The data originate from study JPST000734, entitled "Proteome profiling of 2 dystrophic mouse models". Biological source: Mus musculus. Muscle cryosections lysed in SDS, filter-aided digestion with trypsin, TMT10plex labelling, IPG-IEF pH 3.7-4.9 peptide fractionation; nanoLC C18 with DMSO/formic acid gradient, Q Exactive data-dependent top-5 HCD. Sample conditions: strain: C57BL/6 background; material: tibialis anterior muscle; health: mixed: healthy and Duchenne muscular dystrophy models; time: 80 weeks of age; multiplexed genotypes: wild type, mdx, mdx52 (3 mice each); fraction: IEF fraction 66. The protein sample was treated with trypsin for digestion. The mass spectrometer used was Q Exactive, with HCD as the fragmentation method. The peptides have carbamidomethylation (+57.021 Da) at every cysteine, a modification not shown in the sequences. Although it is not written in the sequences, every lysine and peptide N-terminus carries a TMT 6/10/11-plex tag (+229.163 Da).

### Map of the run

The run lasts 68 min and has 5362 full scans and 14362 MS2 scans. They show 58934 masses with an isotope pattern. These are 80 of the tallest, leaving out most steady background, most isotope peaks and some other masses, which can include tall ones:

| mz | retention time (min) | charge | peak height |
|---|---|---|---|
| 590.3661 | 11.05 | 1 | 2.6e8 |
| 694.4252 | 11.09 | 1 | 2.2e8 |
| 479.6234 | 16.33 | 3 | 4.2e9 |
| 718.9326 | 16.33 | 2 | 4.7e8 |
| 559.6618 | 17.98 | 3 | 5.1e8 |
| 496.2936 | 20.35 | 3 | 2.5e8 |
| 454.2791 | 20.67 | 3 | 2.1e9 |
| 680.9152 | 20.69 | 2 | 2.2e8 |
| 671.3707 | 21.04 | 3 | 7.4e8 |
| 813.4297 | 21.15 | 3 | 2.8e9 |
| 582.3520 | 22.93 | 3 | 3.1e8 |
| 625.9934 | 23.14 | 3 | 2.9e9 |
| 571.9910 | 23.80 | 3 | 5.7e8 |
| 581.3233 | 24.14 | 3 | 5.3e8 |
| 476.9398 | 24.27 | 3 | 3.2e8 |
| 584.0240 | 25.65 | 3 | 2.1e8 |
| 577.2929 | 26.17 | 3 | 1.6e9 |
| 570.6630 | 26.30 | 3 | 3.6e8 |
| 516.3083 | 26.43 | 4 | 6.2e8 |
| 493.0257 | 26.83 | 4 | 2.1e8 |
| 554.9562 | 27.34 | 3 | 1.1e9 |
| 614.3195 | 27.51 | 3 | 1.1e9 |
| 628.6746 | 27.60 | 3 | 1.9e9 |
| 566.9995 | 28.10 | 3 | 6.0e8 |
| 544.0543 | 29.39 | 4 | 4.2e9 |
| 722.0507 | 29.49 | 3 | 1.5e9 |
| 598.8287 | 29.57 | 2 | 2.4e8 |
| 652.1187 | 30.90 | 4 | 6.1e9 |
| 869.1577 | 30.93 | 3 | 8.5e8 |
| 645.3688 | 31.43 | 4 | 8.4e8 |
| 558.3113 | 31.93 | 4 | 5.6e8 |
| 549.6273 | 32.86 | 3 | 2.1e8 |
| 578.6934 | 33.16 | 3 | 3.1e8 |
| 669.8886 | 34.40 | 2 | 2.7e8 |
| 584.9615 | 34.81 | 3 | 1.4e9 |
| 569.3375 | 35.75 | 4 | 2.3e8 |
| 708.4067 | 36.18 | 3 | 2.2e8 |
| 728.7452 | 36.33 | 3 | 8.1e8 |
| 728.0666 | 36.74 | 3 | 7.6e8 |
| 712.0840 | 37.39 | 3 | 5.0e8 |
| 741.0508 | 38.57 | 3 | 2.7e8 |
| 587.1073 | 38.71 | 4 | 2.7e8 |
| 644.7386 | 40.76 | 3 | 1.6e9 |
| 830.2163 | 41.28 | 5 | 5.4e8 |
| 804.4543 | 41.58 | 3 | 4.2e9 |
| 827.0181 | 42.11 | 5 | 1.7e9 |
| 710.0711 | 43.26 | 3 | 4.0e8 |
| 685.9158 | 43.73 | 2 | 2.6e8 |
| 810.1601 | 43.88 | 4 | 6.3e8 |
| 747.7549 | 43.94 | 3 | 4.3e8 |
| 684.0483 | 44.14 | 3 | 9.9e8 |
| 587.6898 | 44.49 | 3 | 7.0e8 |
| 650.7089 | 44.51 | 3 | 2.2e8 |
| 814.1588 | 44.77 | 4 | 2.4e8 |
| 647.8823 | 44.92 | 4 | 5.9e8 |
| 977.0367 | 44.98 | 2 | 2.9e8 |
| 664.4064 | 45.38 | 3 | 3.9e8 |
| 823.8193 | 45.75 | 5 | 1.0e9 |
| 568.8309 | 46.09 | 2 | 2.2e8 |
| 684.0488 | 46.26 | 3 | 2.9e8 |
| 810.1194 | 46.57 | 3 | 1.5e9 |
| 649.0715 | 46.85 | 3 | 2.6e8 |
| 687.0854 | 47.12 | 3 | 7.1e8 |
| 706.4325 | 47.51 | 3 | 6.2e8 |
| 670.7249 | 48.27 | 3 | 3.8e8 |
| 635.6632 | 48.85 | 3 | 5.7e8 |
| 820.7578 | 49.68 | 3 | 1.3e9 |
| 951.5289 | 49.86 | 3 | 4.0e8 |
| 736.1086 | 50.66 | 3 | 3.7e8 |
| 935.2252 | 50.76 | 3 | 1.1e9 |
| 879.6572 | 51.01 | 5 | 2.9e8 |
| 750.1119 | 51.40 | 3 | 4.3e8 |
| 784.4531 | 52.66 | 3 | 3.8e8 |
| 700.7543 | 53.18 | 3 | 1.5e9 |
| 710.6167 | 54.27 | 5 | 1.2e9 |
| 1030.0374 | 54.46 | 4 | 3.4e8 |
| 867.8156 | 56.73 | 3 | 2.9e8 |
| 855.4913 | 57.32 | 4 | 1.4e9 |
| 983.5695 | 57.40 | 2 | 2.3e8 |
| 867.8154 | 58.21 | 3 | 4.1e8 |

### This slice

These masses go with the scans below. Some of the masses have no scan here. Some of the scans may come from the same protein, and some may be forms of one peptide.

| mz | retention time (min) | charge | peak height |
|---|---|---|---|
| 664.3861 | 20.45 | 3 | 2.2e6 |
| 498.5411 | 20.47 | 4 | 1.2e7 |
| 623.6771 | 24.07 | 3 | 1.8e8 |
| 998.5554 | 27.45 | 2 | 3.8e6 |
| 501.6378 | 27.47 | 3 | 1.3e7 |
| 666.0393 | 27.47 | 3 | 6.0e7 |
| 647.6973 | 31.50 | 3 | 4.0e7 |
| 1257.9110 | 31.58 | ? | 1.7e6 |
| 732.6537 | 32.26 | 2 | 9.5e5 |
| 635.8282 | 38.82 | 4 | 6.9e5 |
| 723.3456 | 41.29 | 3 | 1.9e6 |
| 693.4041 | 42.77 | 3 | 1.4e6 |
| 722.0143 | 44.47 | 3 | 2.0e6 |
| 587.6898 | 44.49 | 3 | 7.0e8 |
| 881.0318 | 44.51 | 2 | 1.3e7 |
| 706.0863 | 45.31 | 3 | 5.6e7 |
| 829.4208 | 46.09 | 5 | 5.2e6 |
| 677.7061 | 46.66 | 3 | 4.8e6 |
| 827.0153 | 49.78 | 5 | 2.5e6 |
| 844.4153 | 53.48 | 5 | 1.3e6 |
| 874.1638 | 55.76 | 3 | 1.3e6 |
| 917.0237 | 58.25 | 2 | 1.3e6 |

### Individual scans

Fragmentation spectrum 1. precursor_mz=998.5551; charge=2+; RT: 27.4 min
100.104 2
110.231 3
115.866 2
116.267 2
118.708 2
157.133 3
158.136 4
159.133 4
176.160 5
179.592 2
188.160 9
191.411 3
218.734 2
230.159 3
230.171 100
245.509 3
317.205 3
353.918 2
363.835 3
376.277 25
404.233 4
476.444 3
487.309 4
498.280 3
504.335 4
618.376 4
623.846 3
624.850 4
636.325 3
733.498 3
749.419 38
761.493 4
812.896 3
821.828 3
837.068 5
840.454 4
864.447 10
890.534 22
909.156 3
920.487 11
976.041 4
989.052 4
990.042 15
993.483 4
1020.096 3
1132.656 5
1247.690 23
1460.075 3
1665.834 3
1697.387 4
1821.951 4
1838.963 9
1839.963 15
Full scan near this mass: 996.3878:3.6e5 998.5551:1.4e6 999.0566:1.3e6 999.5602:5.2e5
Fragment annotation:
- 230.171: tag ion
- 317.205: b1
- 376.277: y1
- 404.233: b2
- 487.309: y2-NH3
- 504.335: y2
- 618.376: y3
- 733.498: a3
- 749.419: y4
- 761.493: b3
- 840.454: y10^2+
- 864.447: y5
- 890.534: b4
- 990.042: precursor-NH3^2+
- 993.483: y6
- 1132.656: b6
- 1247.690: b7
Rank 1: SSKELEDMNQK, probability 99%

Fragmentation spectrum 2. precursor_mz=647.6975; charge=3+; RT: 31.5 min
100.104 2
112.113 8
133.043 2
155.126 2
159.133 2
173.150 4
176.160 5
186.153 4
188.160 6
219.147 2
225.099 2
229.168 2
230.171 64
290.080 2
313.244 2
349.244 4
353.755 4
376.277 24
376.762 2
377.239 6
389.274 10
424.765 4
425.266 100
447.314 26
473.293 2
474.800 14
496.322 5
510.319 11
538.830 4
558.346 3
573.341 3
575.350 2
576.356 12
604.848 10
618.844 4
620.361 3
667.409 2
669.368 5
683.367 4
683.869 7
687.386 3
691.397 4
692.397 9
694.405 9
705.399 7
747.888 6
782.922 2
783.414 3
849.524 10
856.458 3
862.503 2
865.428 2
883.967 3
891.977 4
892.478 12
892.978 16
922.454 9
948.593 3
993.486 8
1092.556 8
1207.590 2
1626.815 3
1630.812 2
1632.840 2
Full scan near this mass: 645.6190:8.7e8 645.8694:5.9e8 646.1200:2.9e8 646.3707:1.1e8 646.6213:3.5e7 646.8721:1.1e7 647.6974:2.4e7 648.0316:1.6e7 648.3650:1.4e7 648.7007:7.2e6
Fragment annotation:
- 133.043: immonium C(cam)
- 230.171: tag ion
- 290.080: CE internal
- 349.244: a1
- 376.277: y1
- 377.239: b1
- 425.266: b3^2+
- 447.314: y2
- 473.293: KD internal
- 474.800: b4^2+
- 510.319: b5^2+
- 538.830: b6^2+
- 558.346: y3-H2O
- 576.356: y3
- 618.844: b7^2+
- 683.367: b8^2+
- 683.869: b8^2+ isotope
- 687.386: y4-H2O
- 705.399: y4
- 747.888: b9^2+
- 782.922: y10^2+
- 849.524: b3
- 865.428: y5
- 922.454: y6
- 948.593: b4
- 993.486: y7
- 1092.556: y8
- 1207.590: y9
Rank 1: FKDVAGCEEAK, probability 99%

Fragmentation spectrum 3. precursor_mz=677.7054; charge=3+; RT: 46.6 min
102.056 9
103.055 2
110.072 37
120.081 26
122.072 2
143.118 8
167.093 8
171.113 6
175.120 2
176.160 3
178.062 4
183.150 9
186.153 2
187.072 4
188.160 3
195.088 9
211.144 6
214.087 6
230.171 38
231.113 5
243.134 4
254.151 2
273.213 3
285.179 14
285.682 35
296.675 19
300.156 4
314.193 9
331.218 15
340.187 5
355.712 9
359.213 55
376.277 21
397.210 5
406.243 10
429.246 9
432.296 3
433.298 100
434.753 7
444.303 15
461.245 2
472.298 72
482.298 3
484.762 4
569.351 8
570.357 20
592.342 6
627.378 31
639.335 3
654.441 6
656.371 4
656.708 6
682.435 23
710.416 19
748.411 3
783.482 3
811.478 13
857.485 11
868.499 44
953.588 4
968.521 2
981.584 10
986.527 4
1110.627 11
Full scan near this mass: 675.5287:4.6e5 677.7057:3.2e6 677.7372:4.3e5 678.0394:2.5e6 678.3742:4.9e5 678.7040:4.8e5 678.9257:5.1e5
Fragment annotation:
- 102.056: immonium E
- 110.072: immonium H
- 120.081: immonium F
- 143.118: GL-CO internal
- 167.093: GH-CO internal
- 171.113: GL internal
- 183.150: IP-CO internal
- 187.072: EG internal
- 195.088: GH internal
- 211.144: IP internal
- 230.171: tag ion
- 243.134: IE internal
- 285.682: y3^2+
- 300.156: IEG internal
- 314.193: y4^2+
- 331.218: a1
- 340.187: PIE internal
- 359.213: b1
- 376.277: y1
- 397.210: PIEG internal
- 429.246: y6-CH4SO^2+
- 433.298: y2
- 444.303: a2
- 461.245: y6^2+
- 472.298: b2
- 569.351: b3
- 570.357: y3
- 627.378: y4
- 639.335: PIEGLE internal
- 654.441: a4
- 656.371: precursor-CH4SO^3+
- 656.708: precursor-CH4SO^3+ isotope
- 682.435: b4
- 710.416: y5-CH4SO
- 783.482: a5
- 811.478: b5
- 857.485: y6-CH4SO
- 868.499: b6
- 953.588: a7
- 981.584: b7
- 986.527: y7-CH4SO
- 1110.627: b8
Rank 1: EIPIEGLEFM[+15.9949]GHGK, probability 99%

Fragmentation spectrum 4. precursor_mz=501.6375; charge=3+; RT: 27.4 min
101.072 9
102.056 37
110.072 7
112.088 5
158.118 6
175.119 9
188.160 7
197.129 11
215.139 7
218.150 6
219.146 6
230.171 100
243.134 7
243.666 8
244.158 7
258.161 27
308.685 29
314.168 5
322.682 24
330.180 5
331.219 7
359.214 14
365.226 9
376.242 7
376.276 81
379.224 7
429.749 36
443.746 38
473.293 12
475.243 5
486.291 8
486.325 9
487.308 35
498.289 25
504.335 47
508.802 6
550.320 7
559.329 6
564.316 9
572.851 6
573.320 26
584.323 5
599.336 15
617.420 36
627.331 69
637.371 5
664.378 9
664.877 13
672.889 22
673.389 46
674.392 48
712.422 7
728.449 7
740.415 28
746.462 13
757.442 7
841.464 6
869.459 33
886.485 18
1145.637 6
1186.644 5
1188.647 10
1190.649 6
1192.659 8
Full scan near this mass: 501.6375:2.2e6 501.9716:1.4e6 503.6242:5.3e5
Fragment annotation:
- 101.072: immonium Q
- 102.056: immonium E
- 112.088: immonium R-NH3
- 215.139: EL-CO internal
- 230.171: tag ion
- 243.134: EL internal
- 244.158: y2-NH3^2+
- 258.161: b2^2+
- 314.168: b3-NH3^2+
- 322.682: b3^2+
- 331.219: a1
- 359.214: b1
- 376.276: y1
- 379.224: b4^2+
- 443.746: b5^2+
- 486.325: y2-H2O
- 487.308: y2-NH3
- 498.289: b2-NH3
- 504.335: y2
- 564.316: b7^2+
- 572.851: y7^2+
- 617.420: y3
- 627.331: b3-NH3
- 728.449: y4-H2O
- 740.415: b4-NH3
- 746.462: y4
- 757.442: b4
- 869.459: b5-NH3
- 886.485: b5
Rank 1: ERELELQK, probability 99%

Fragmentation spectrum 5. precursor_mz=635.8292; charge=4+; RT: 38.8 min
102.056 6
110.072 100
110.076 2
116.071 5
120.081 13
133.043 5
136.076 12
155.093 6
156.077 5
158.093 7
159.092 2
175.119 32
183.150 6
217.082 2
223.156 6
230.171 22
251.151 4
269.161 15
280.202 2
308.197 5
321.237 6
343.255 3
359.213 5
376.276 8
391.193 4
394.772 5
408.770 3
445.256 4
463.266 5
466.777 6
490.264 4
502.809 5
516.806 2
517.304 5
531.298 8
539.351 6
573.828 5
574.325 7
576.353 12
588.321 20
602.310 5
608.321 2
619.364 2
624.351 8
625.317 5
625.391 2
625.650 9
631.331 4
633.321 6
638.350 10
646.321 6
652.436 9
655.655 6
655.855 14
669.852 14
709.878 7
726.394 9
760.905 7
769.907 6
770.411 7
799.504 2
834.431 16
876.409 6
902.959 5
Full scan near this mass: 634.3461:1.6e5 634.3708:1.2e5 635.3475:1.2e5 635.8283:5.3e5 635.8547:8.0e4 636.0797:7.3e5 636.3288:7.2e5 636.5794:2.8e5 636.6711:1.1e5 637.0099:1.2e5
Fragment annotation:
- 102.056: immonium E
- 110.072: immonium H
- 133.043: immonium C(cam)
- 136.076: immonium Y
- 217.082: SE internal
- 230.171: tag ion
- 251.151: y2-H2O
- 269.161: y2
- 308.197: PPL internal
- 359.213: b1
- 445.256: PPLH internal
- 466.777: b4^2+
- 531.298: b5^2+
- 576.353: y5
- 588.321: b6^2+
- 602.310: b11^3+
- 631.331: precursor-H2O^4+
- 655.655: b12^3+
- 669.852: b7^2+
- 726.394: b8^2+
- 760.905: b9-H2O^2+
- 769.907: b9^2+
- 770.411: b9^2+ isotope
- 834.431: b10^2+
- 902.959: b11^2+
Rank 1: ESEKENYLSEHCPPLHI, probability 99%

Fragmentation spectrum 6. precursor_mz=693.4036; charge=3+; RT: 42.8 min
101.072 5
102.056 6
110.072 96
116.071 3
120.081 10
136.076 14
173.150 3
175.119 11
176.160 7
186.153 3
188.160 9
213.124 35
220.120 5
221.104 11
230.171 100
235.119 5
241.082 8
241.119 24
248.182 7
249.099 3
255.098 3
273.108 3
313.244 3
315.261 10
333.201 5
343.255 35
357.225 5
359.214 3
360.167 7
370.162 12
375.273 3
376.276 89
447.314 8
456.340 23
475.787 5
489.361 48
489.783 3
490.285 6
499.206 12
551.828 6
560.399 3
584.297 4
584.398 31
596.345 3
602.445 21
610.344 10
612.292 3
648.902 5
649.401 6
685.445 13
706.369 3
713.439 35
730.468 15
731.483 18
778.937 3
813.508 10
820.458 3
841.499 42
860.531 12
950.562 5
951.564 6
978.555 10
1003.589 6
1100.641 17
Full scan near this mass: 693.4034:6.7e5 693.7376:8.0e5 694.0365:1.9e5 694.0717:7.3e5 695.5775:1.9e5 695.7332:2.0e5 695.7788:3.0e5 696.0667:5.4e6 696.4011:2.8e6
Fragment annotation:
- 101.072: immonium Q
- 102.056: immonium E
- 110.072: immonium H
- 213.124: PE[+14.0157]-CO internal
- 230.171: tag ion
- 235.119: HP internal
- 241.119: PE[+14.0157] internal
- 255.098: E[+14.0157]E-H2O internal
- 273.108: E[+14.0157]E internal
- 315.261: a1
- 343.255: b1
- 370.162: PE[+14.0157]E internal
- 376.276: y1
- 456.340: b2
- 489.361: y2
- 489.783: b6^2+
- 499.206: PE[+14.0157]EE internal
- 584.398: b3
- 602.445: y3
- 610.344: y8-H2O^2+
- 612.292: PE[+14.0157]EEL internal
- 685.445: a4
- 713.439: b4
- 731.483: y4
- 813.508: a5
- 841.499: b5
- 860.531: y5
- 950.562: a6
- 978.555: b6
- 1003.589: y6
- 1100.641: y7
Rank 1: LIQEQHPE[+14.0157]EELIK, probability 85% / something unlisted, probability 15%

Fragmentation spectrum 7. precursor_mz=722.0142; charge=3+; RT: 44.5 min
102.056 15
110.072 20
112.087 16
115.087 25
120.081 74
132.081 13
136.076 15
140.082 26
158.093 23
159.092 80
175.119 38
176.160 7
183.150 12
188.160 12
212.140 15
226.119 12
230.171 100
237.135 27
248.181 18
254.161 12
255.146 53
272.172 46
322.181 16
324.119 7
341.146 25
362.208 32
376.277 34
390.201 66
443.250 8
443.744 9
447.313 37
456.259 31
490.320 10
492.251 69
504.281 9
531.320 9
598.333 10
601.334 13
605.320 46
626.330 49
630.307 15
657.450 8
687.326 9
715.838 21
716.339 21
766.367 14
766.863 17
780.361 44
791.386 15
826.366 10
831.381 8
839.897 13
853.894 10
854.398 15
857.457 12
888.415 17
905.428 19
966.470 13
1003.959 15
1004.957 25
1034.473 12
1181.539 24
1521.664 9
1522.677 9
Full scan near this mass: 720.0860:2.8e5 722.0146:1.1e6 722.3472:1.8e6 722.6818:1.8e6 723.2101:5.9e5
Fragment annotation:
- 102.056: immonium E
- 112.087: immonium R-NH3
- 120.081: immonium F
- 158.093: y1-NH3
- 159.092: immonium W
- 175.119: y1
- 226.119: PQ internal
- 230.171: tag ion
- 254.161: y2-H2O
- 255.146: y2-NH3
- 272.172: y2
- 322.181: b3^2+
- 341.146: PQD internal
- 362.208: a1
- 390.201: b1
- 492.251: b6^2+
- 605.320: y4
- 626.330: b3-NH3
- 630.307: b8^2+
- 687.326: b9^2+
- 715.838: b10^2+
- 716.339: precursor-NH3^3+
- 780.361: b11^2+
- 791.386: y6
- 853.894: b12^2+
- 854.398: b12^2+ isotope
- 905.428: y7
- 966.470: b6-NH3
- 1034.473: y8
- 1181.539: y9
Rank 1: CPRPQDFENGEFWPR, probability 99%

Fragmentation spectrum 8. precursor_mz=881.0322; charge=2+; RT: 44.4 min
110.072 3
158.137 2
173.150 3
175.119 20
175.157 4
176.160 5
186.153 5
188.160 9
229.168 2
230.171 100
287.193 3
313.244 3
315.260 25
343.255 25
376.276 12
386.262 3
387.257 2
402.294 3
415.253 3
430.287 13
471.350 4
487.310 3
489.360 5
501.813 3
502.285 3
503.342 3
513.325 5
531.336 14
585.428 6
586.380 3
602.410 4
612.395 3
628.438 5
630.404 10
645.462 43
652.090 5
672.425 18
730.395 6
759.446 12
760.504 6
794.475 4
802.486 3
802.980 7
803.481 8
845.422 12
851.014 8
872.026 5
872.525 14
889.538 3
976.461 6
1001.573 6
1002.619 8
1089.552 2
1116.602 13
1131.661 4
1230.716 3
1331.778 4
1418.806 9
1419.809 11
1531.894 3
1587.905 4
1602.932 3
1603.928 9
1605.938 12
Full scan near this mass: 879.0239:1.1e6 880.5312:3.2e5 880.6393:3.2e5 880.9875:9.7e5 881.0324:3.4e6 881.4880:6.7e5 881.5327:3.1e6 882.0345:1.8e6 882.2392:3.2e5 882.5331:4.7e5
Fragment annotation:
- 175.119: y1
- 230.171: tag ion
- 315.260: a1
- 343.255: b1
- 402.294: a2
- 430.287: b2
- 471.350: LK internal
- 501.813: y6^2+
- 503.342: a3
- 513.325: b3-H2O
- 531.336: b3
- 586.380: DLK internal
- 602.410: a4
- 612.395: b4-H2O
- 628.438: y3-NH3
- 630.404: b4
- 645.462: y3
- 759.446: b5
- 872.026: precursor-H2O^2+
- 872.525: b6
- 889.538: y5
- 1001.573: b7
- 1002.619: y6
- 1116.602: b8
- 1131.661: y7
- 1331.778: y9
- 1418.806: y10
- 1419.809: y10 isotope
Rank 1: ISTVELEDLKR, probability 99%

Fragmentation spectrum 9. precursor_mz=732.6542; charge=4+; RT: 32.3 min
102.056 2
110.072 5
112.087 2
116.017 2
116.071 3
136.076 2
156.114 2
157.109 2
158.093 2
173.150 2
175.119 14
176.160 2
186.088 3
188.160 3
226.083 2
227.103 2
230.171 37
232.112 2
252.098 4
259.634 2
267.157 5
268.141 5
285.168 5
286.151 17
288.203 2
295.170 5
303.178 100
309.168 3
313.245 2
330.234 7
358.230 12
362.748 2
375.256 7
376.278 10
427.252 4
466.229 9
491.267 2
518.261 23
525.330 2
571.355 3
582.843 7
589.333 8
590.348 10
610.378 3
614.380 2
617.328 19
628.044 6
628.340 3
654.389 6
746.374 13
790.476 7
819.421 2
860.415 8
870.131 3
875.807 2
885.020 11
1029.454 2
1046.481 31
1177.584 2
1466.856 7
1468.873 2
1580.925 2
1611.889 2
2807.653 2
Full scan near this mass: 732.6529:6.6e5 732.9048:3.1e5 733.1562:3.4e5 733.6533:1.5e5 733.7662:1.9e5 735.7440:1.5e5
Fragment annotation:
- 102.056: immonium E
- 112.087: immonium R-NH3
- 157.109: y1-H2O
- 158.093: y1-NH3
- 175.119: y1
- 186.088: NA internal
- 227.103: PE internal
- 230.171: tag ion
- 285.168: y2-H2O
- 286.151: y2-NH3
- 303.178: y2
- 330.234: a1
- 358.230: b1
- 518.261: b2
- 589.333: a3
- 590.348: y11^3+
- 617.328: b3
- 628.044: y12^3+
- 628.340: y5
- 746.374: b4
- 860.415: b5
- 875.807: b17^3+
- 885.020: y11^2+
- 1029.454: b7-NH3
- 1046.481: b7
Rank 1: QCVENADLPEGE[+14.0157]KKPIDQR, probability 45% / QCVENADLPE[+14.0157]GEKKPIDQR, probability 40% / something unlisted, probability 15%

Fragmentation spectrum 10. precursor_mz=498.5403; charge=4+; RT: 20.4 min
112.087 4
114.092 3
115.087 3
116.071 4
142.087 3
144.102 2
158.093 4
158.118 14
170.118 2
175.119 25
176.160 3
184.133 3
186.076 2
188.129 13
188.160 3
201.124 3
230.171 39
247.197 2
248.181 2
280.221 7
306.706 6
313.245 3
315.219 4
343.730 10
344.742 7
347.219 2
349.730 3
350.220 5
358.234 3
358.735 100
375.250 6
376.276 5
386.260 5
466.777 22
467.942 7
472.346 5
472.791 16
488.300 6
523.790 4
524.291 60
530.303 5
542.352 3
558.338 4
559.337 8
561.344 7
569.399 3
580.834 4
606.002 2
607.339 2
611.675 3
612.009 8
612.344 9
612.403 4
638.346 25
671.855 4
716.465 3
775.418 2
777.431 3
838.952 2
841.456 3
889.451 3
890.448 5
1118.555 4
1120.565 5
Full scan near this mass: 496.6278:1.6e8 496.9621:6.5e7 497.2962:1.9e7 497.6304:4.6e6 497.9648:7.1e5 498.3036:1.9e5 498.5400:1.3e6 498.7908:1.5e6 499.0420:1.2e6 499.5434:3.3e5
Fragment annotation:
- 112.087: immonium R-NH3
- 158.093: y1-NH3
- 175.119: y1
- 230.171: tag ion
- 306.706: y3-NH3^2+
- 315.219: y3^2+
- 358.735: b2^2+
- 466.777: b4^2+
- 472.791: y6^2+
- 524.291: b5^2+
- 530.303: y7^2+
- 542.352: SPK internal
- 580.834: b6^2+
- 612.403: y3-NH3
- 638.346: b7^2+
- 716.465: b2
Rank 1: KETDDIDSPKR, probability 99%

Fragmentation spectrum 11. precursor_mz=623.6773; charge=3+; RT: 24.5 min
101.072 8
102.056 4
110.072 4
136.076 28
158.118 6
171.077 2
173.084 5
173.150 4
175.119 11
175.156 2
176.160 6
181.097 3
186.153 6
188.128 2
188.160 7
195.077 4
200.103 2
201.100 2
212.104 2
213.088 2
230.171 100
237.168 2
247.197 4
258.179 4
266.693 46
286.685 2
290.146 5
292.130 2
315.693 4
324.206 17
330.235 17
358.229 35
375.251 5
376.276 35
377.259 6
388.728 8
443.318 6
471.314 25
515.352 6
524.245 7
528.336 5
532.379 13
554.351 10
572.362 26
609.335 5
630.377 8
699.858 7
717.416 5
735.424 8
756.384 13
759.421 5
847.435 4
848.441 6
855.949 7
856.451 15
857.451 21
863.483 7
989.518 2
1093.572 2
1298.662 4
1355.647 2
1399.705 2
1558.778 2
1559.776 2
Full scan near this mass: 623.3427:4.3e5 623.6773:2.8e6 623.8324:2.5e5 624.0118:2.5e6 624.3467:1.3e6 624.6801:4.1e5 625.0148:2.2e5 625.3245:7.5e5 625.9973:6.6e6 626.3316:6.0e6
Fragment annotation: none
Rank 1: unknown

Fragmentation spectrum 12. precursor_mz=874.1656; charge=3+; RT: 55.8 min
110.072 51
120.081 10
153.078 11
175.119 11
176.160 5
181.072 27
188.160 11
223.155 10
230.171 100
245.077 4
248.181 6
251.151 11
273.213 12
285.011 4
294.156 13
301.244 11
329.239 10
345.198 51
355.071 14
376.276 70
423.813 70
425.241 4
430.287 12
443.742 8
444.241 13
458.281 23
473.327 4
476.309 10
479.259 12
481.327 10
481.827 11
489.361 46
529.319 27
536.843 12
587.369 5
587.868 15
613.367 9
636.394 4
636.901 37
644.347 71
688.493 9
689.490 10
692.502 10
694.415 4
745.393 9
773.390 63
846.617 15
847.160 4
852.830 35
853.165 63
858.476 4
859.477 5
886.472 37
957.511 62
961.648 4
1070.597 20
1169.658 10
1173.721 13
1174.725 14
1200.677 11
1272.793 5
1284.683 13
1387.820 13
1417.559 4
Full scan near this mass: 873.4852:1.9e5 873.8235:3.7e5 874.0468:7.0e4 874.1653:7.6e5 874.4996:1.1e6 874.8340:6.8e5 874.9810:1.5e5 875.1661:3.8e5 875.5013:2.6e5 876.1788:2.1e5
Fragment annotation:
- 230.171: tag ion
- 245.077: DE internal
- 345.198: b1
- 376.276: y1
- 423.813: y3^2+
- 430.287: a2
- 458.281: b2
- 481.327: y4^2+
- 481.827: y4^2+ isotope
- 489.361: y2
- 529.319: b3
- 536.843: y5-H2O^2+
- 644.347: b4
- 745.393: a5
- 773.390: b5
- 846.617: y3
- 852.830: precursor-CH4SO^3+
- 853.165: precursor-CH4SO^3+ isotope
- 858.476: a6
- 886.472: b6
- 957.511: b7
- 961.648: y4
- 1070.597: b8
- 1169.658: b9
- 1173.721: y6-CH4SO
- 1174.725: y6-CH4SO isotope
- 1272.793: y7-CH4SO
- 1284.683: b10
- 1387.820: y8-CH4SO
Rank 1: DLADELALVDVM[+15.9949]EDKLK, probability 99%

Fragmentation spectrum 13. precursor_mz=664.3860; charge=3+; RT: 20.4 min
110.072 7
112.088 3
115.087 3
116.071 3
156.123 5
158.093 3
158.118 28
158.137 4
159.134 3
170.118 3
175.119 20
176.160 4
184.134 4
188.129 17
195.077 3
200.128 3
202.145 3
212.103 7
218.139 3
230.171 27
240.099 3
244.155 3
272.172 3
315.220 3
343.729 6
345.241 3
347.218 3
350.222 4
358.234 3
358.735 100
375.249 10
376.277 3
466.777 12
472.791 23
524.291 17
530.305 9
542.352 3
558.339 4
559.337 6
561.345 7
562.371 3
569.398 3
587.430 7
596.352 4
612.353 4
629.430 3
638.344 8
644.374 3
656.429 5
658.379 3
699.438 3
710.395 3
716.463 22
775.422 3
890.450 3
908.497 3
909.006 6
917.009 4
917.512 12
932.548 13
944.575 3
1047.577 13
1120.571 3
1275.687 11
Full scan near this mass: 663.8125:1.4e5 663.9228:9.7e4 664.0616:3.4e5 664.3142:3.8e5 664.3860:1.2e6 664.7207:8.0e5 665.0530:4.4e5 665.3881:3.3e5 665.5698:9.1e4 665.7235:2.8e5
The same neutral mass as scan 10, at another charge and at about the same time. Recurring here: that scan's b4^2+, b5^2+, b7^2+, y1, y3^2+, y6^2+ and y7^2+.
Fragment annotation:
- 112.088: immonium R-NH3
- 158.093: y1-NH3
- 175.119: y1
- 230.171: tag ion
- 315.220: y3^2+
- 466.777: b4^2+
- 472.791: y6^2+
- 524.291: b5^2+
- 530.305: y7^2+
- 542.352: SPK internal
- 587.430: b1
- 629.430: y3
- 638.344: b7^2+
- 658.379: precursor-H2O^3+
- 932.548: b4
- 944.575: y6
- 1047.577: b5
- 1275.687: b7
Rank 1: KETDDIDSPKR, probability 99%

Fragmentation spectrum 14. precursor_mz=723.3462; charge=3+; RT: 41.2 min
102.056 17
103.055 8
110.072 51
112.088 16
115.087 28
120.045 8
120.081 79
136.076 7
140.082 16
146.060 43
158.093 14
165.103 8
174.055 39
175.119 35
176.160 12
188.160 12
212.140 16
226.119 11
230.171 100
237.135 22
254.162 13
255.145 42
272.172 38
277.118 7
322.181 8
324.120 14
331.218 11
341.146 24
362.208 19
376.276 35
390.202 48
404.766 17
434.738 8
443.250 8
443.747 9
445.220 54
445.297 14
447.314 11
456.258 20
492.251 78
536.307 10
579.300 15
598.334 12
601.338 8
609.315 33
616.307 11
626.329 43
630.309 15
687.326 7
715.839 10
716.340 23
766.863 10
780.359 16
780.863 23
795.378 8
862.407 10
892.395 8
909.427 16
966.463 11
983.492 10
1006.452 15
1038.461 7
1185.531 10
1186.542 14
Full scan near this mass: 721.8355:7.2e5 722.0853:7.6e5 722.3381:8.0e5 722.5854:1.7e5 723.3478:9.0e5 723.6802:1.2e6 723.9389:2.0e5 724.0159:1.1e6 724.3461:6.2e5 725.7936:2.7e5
Compared with scan 7, this peptide measures about 4.00 Da heavier. The peaks in common include that scan's b3^2+, b6^2+, b8^2+, b9^2+, b10^2+, b11^2+, y1 and y2. Moved by the same mass: that scan's y4 to 609.315, y6 to 795.378, y7 to 909.427, y8 to 1038.461, y9 to 1185.531.
Fragment annotation:
- 102.056: immonium E
- 112.088: immonium R-NH3
- 120.081: immonium F
- 158.093: y1-NH3
- 175.119: y1
- 226.119: PQ internal
- 230.171: tag ion
- 254.162: y2-H2O
- 255.145: y2-NH3
- 272.172: y2
- 277.118: FE internal
- 322.181: b3^2+
- 341.146: PQD internal
- 362.208: a1
- 390.202: b1
- 434.738: b5^2+
- 445.220: y3-NH3
- 492.251: b6^2+
- 609.315: y4
- 626.329: b3-NH3
- 630.309: b8^2+
- 687.326: b9^2+
- 715.839: b10^2+
- 780.359: b11^2+
- 780.863: b11^2+ isotope
- 795.378: y6
- 892.395: y7-NH3
- 909.427: y7
- 966.463: b6-NH3
- 983.492: b6
- 1038.461: y8
- 1185.531: y9
- 1186.542: y9 isotope
Rank 1: CPRPQDFENGEFW[+3.9949]PR, probability 90%

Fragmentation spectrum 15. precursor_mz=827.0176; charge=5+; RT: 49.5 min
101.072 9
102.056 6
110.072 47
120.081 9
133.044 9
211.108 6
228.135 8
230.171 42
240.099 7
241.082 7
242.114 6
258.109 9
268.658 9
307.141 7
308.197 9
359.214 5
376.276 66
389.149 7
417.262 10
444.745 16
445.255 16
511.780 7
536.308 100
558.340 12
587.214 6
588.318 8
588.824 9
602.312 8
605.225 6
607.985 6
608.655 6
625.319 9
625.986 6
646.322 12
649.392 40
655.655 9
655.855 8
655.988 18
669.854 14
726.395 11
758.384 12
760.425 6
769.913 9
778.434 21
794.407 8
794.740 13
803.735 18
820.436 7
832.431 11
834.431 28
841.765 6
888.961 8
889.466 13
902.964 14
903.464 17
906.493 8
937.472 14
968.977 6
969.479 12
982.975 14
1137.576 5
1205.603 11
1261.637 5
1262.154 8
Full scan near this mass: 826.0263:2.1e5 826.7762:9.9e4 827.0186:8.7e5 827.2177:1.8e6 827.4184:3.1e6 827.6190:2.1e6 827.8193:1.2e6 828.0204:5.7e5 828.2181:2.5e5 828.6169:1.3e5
Against scan 5, the neutral mass is about 1590.76 Da heavier. Shared peaks include scan 5's b6^2+, b7^2+, b8^2+, b9^2+, b10^2+, b11^2+, b11^3+ and b12^3+.
Fragment annotation:
- 101.072: immonium Q
- 102.056: immonium E
- 110.072: immonium H
- 133.044: immonium C(cam)
- 228.135: VQ internal
- 230.171: tag ion
- 240.099: QE-H2O internal
- 242.114: PGS internal
- 258.109: QE internal
- 268.658: y2^2+
- 308.197: PPL internal
- 359.214: b1
- 376.276: y1
- 389.149: PGSM[+15.9949] internal
- 444.745: y5-H2O^2+
- 445.255: PPLH internal
- 536.308: y2
- 558.340: PPLHI internal
- 588.318: b6^2+
- 588.824: b6^2+ isotope
- 602.312: b11^3+
- 605.225: PGSM[+15.9949]SE internal
- 649.392: y3
- 655.655: b12^3+
- 655.988: b12^3+ isotope
- 669.854: b7^2+
- 726.395: b8^2+
- 760.425: y4-H2O
- 769.913: b9^2+
- 778.434: y4
- 803.735: b16^3+
- 834.431: b10^2+
- 889.466: y5-NH3
- 902.964: b11^2+
- 903.464: b11^2+ isotope
- 906.493: y5
- 982.975: b12^2+
- 1261.637: b17^2+
Rank 1: ESEKENYLSEHCPPLHIPGSM[+15.9949]SEVQELCK, probability 98%

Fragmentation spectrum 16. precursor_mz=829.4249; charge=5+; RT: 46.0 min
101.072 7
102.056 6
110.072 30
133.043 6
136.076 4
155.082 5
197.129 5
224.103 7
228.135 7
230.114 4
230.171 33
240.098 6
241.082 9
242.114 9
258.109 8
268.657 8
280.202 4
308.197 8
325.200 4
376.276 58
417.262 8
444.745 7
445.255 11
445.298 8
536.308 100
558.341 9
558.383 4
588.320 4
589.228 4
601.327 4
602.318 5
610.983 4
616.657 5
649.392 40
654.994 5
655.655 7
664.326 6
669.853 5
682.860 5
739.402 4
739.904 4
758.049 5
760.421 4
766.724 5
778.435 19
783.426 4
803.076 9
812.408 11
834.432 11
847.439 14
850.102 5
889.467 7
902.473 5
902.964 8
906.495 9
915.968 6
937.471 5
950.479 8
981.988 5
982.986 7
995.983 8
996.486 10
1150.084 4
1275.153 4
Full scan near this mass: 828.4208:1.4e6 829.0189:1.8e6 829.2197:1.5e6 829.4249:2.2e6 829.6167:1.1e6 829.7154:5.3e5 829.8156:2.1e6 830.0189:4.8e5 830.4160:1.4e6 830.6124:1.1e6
Fragment annotation: none
Rank 1: none found

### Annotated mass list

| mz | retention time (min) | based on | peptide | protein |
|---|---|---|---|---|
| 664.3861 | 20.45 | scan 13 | KETDDIDSPKR | Limch1 |
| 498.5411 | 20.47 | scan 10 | KETDDIDSPKR | Limch1 |
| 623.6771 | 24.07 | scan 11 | unassigned | - |
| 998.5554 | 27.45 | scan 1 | SSKELEDMNQK | Tnni2 |
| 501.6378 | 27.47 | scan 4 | ERELELQK | Sptan1 |
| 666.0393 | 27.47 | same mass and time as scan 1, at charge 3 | SSKELEDMNQK | Tnni2 |
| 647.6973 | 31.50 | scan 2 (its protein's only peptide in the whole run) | FKDVAGCEEAK | Afg3l2 (rests on one peptide) |
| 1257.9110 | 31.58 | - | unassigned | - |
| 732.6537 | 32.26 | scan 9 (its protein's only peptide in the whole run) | QCVENADLPEGE[+14.0157]KKPIDQR (site uncertain) | Psmd1 (rests on one peptide) |
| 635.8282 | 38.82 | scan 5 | ESEKENYLSEHCPPLHI | Tnni2 |
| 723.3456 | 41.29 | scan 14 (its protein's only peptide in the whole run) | CPRPQDFENGEFW[+3.9949]PR | Cfb (rests on one peptide) |
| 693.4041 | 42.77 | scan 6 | LIQEQHPE[+14.0157]EELIK | Sptan1 |
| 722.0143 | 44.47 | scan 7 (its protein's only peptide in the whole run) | CPRPQDFENGEFWPR | Cfb (rests on one peptide) |
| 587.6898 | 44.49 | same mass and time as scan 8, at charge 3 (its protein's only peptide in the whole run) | ISTVELEDLKR | Aspn (rests on one peptide) |
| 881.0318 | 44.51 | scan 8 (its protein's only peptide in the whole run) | ISTVELEDLKR | Aspn (rests on one peptide) |
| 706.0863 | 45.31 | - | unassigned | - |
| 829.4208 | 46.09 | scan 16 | unassigned | - |
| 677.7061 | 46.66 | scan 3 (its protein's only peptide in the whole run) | EIPIEGLEFM[+15.9949]GHGK | Triap1 (rests on one peptide) |
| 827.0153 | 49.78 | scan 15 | ESEKENYLSEHCPPLHIPGSM[+15.9949]SEVQELCK | Tnni2 |
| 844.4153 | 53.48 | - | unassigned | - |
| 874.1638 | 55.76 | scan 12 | DLADELALVDVM[+15.9949]EDKLK | Ldha |
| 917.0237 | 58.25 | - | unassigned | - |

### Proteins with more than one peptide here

- Scans 1, 5 and 15: 3 peptides of Troponin I, fast skeletal muscle (Tnni2, P13412). These scans cover residues 38-66 and 89-99 of its 182 residues.
- Scans 4 and 6: 2 peptides of Spectrin alpha chain, non-erythrocytic 1 (Sptan1, P16546). These scans cover residues 215-227 and 2188-2195 of its 2472 residues.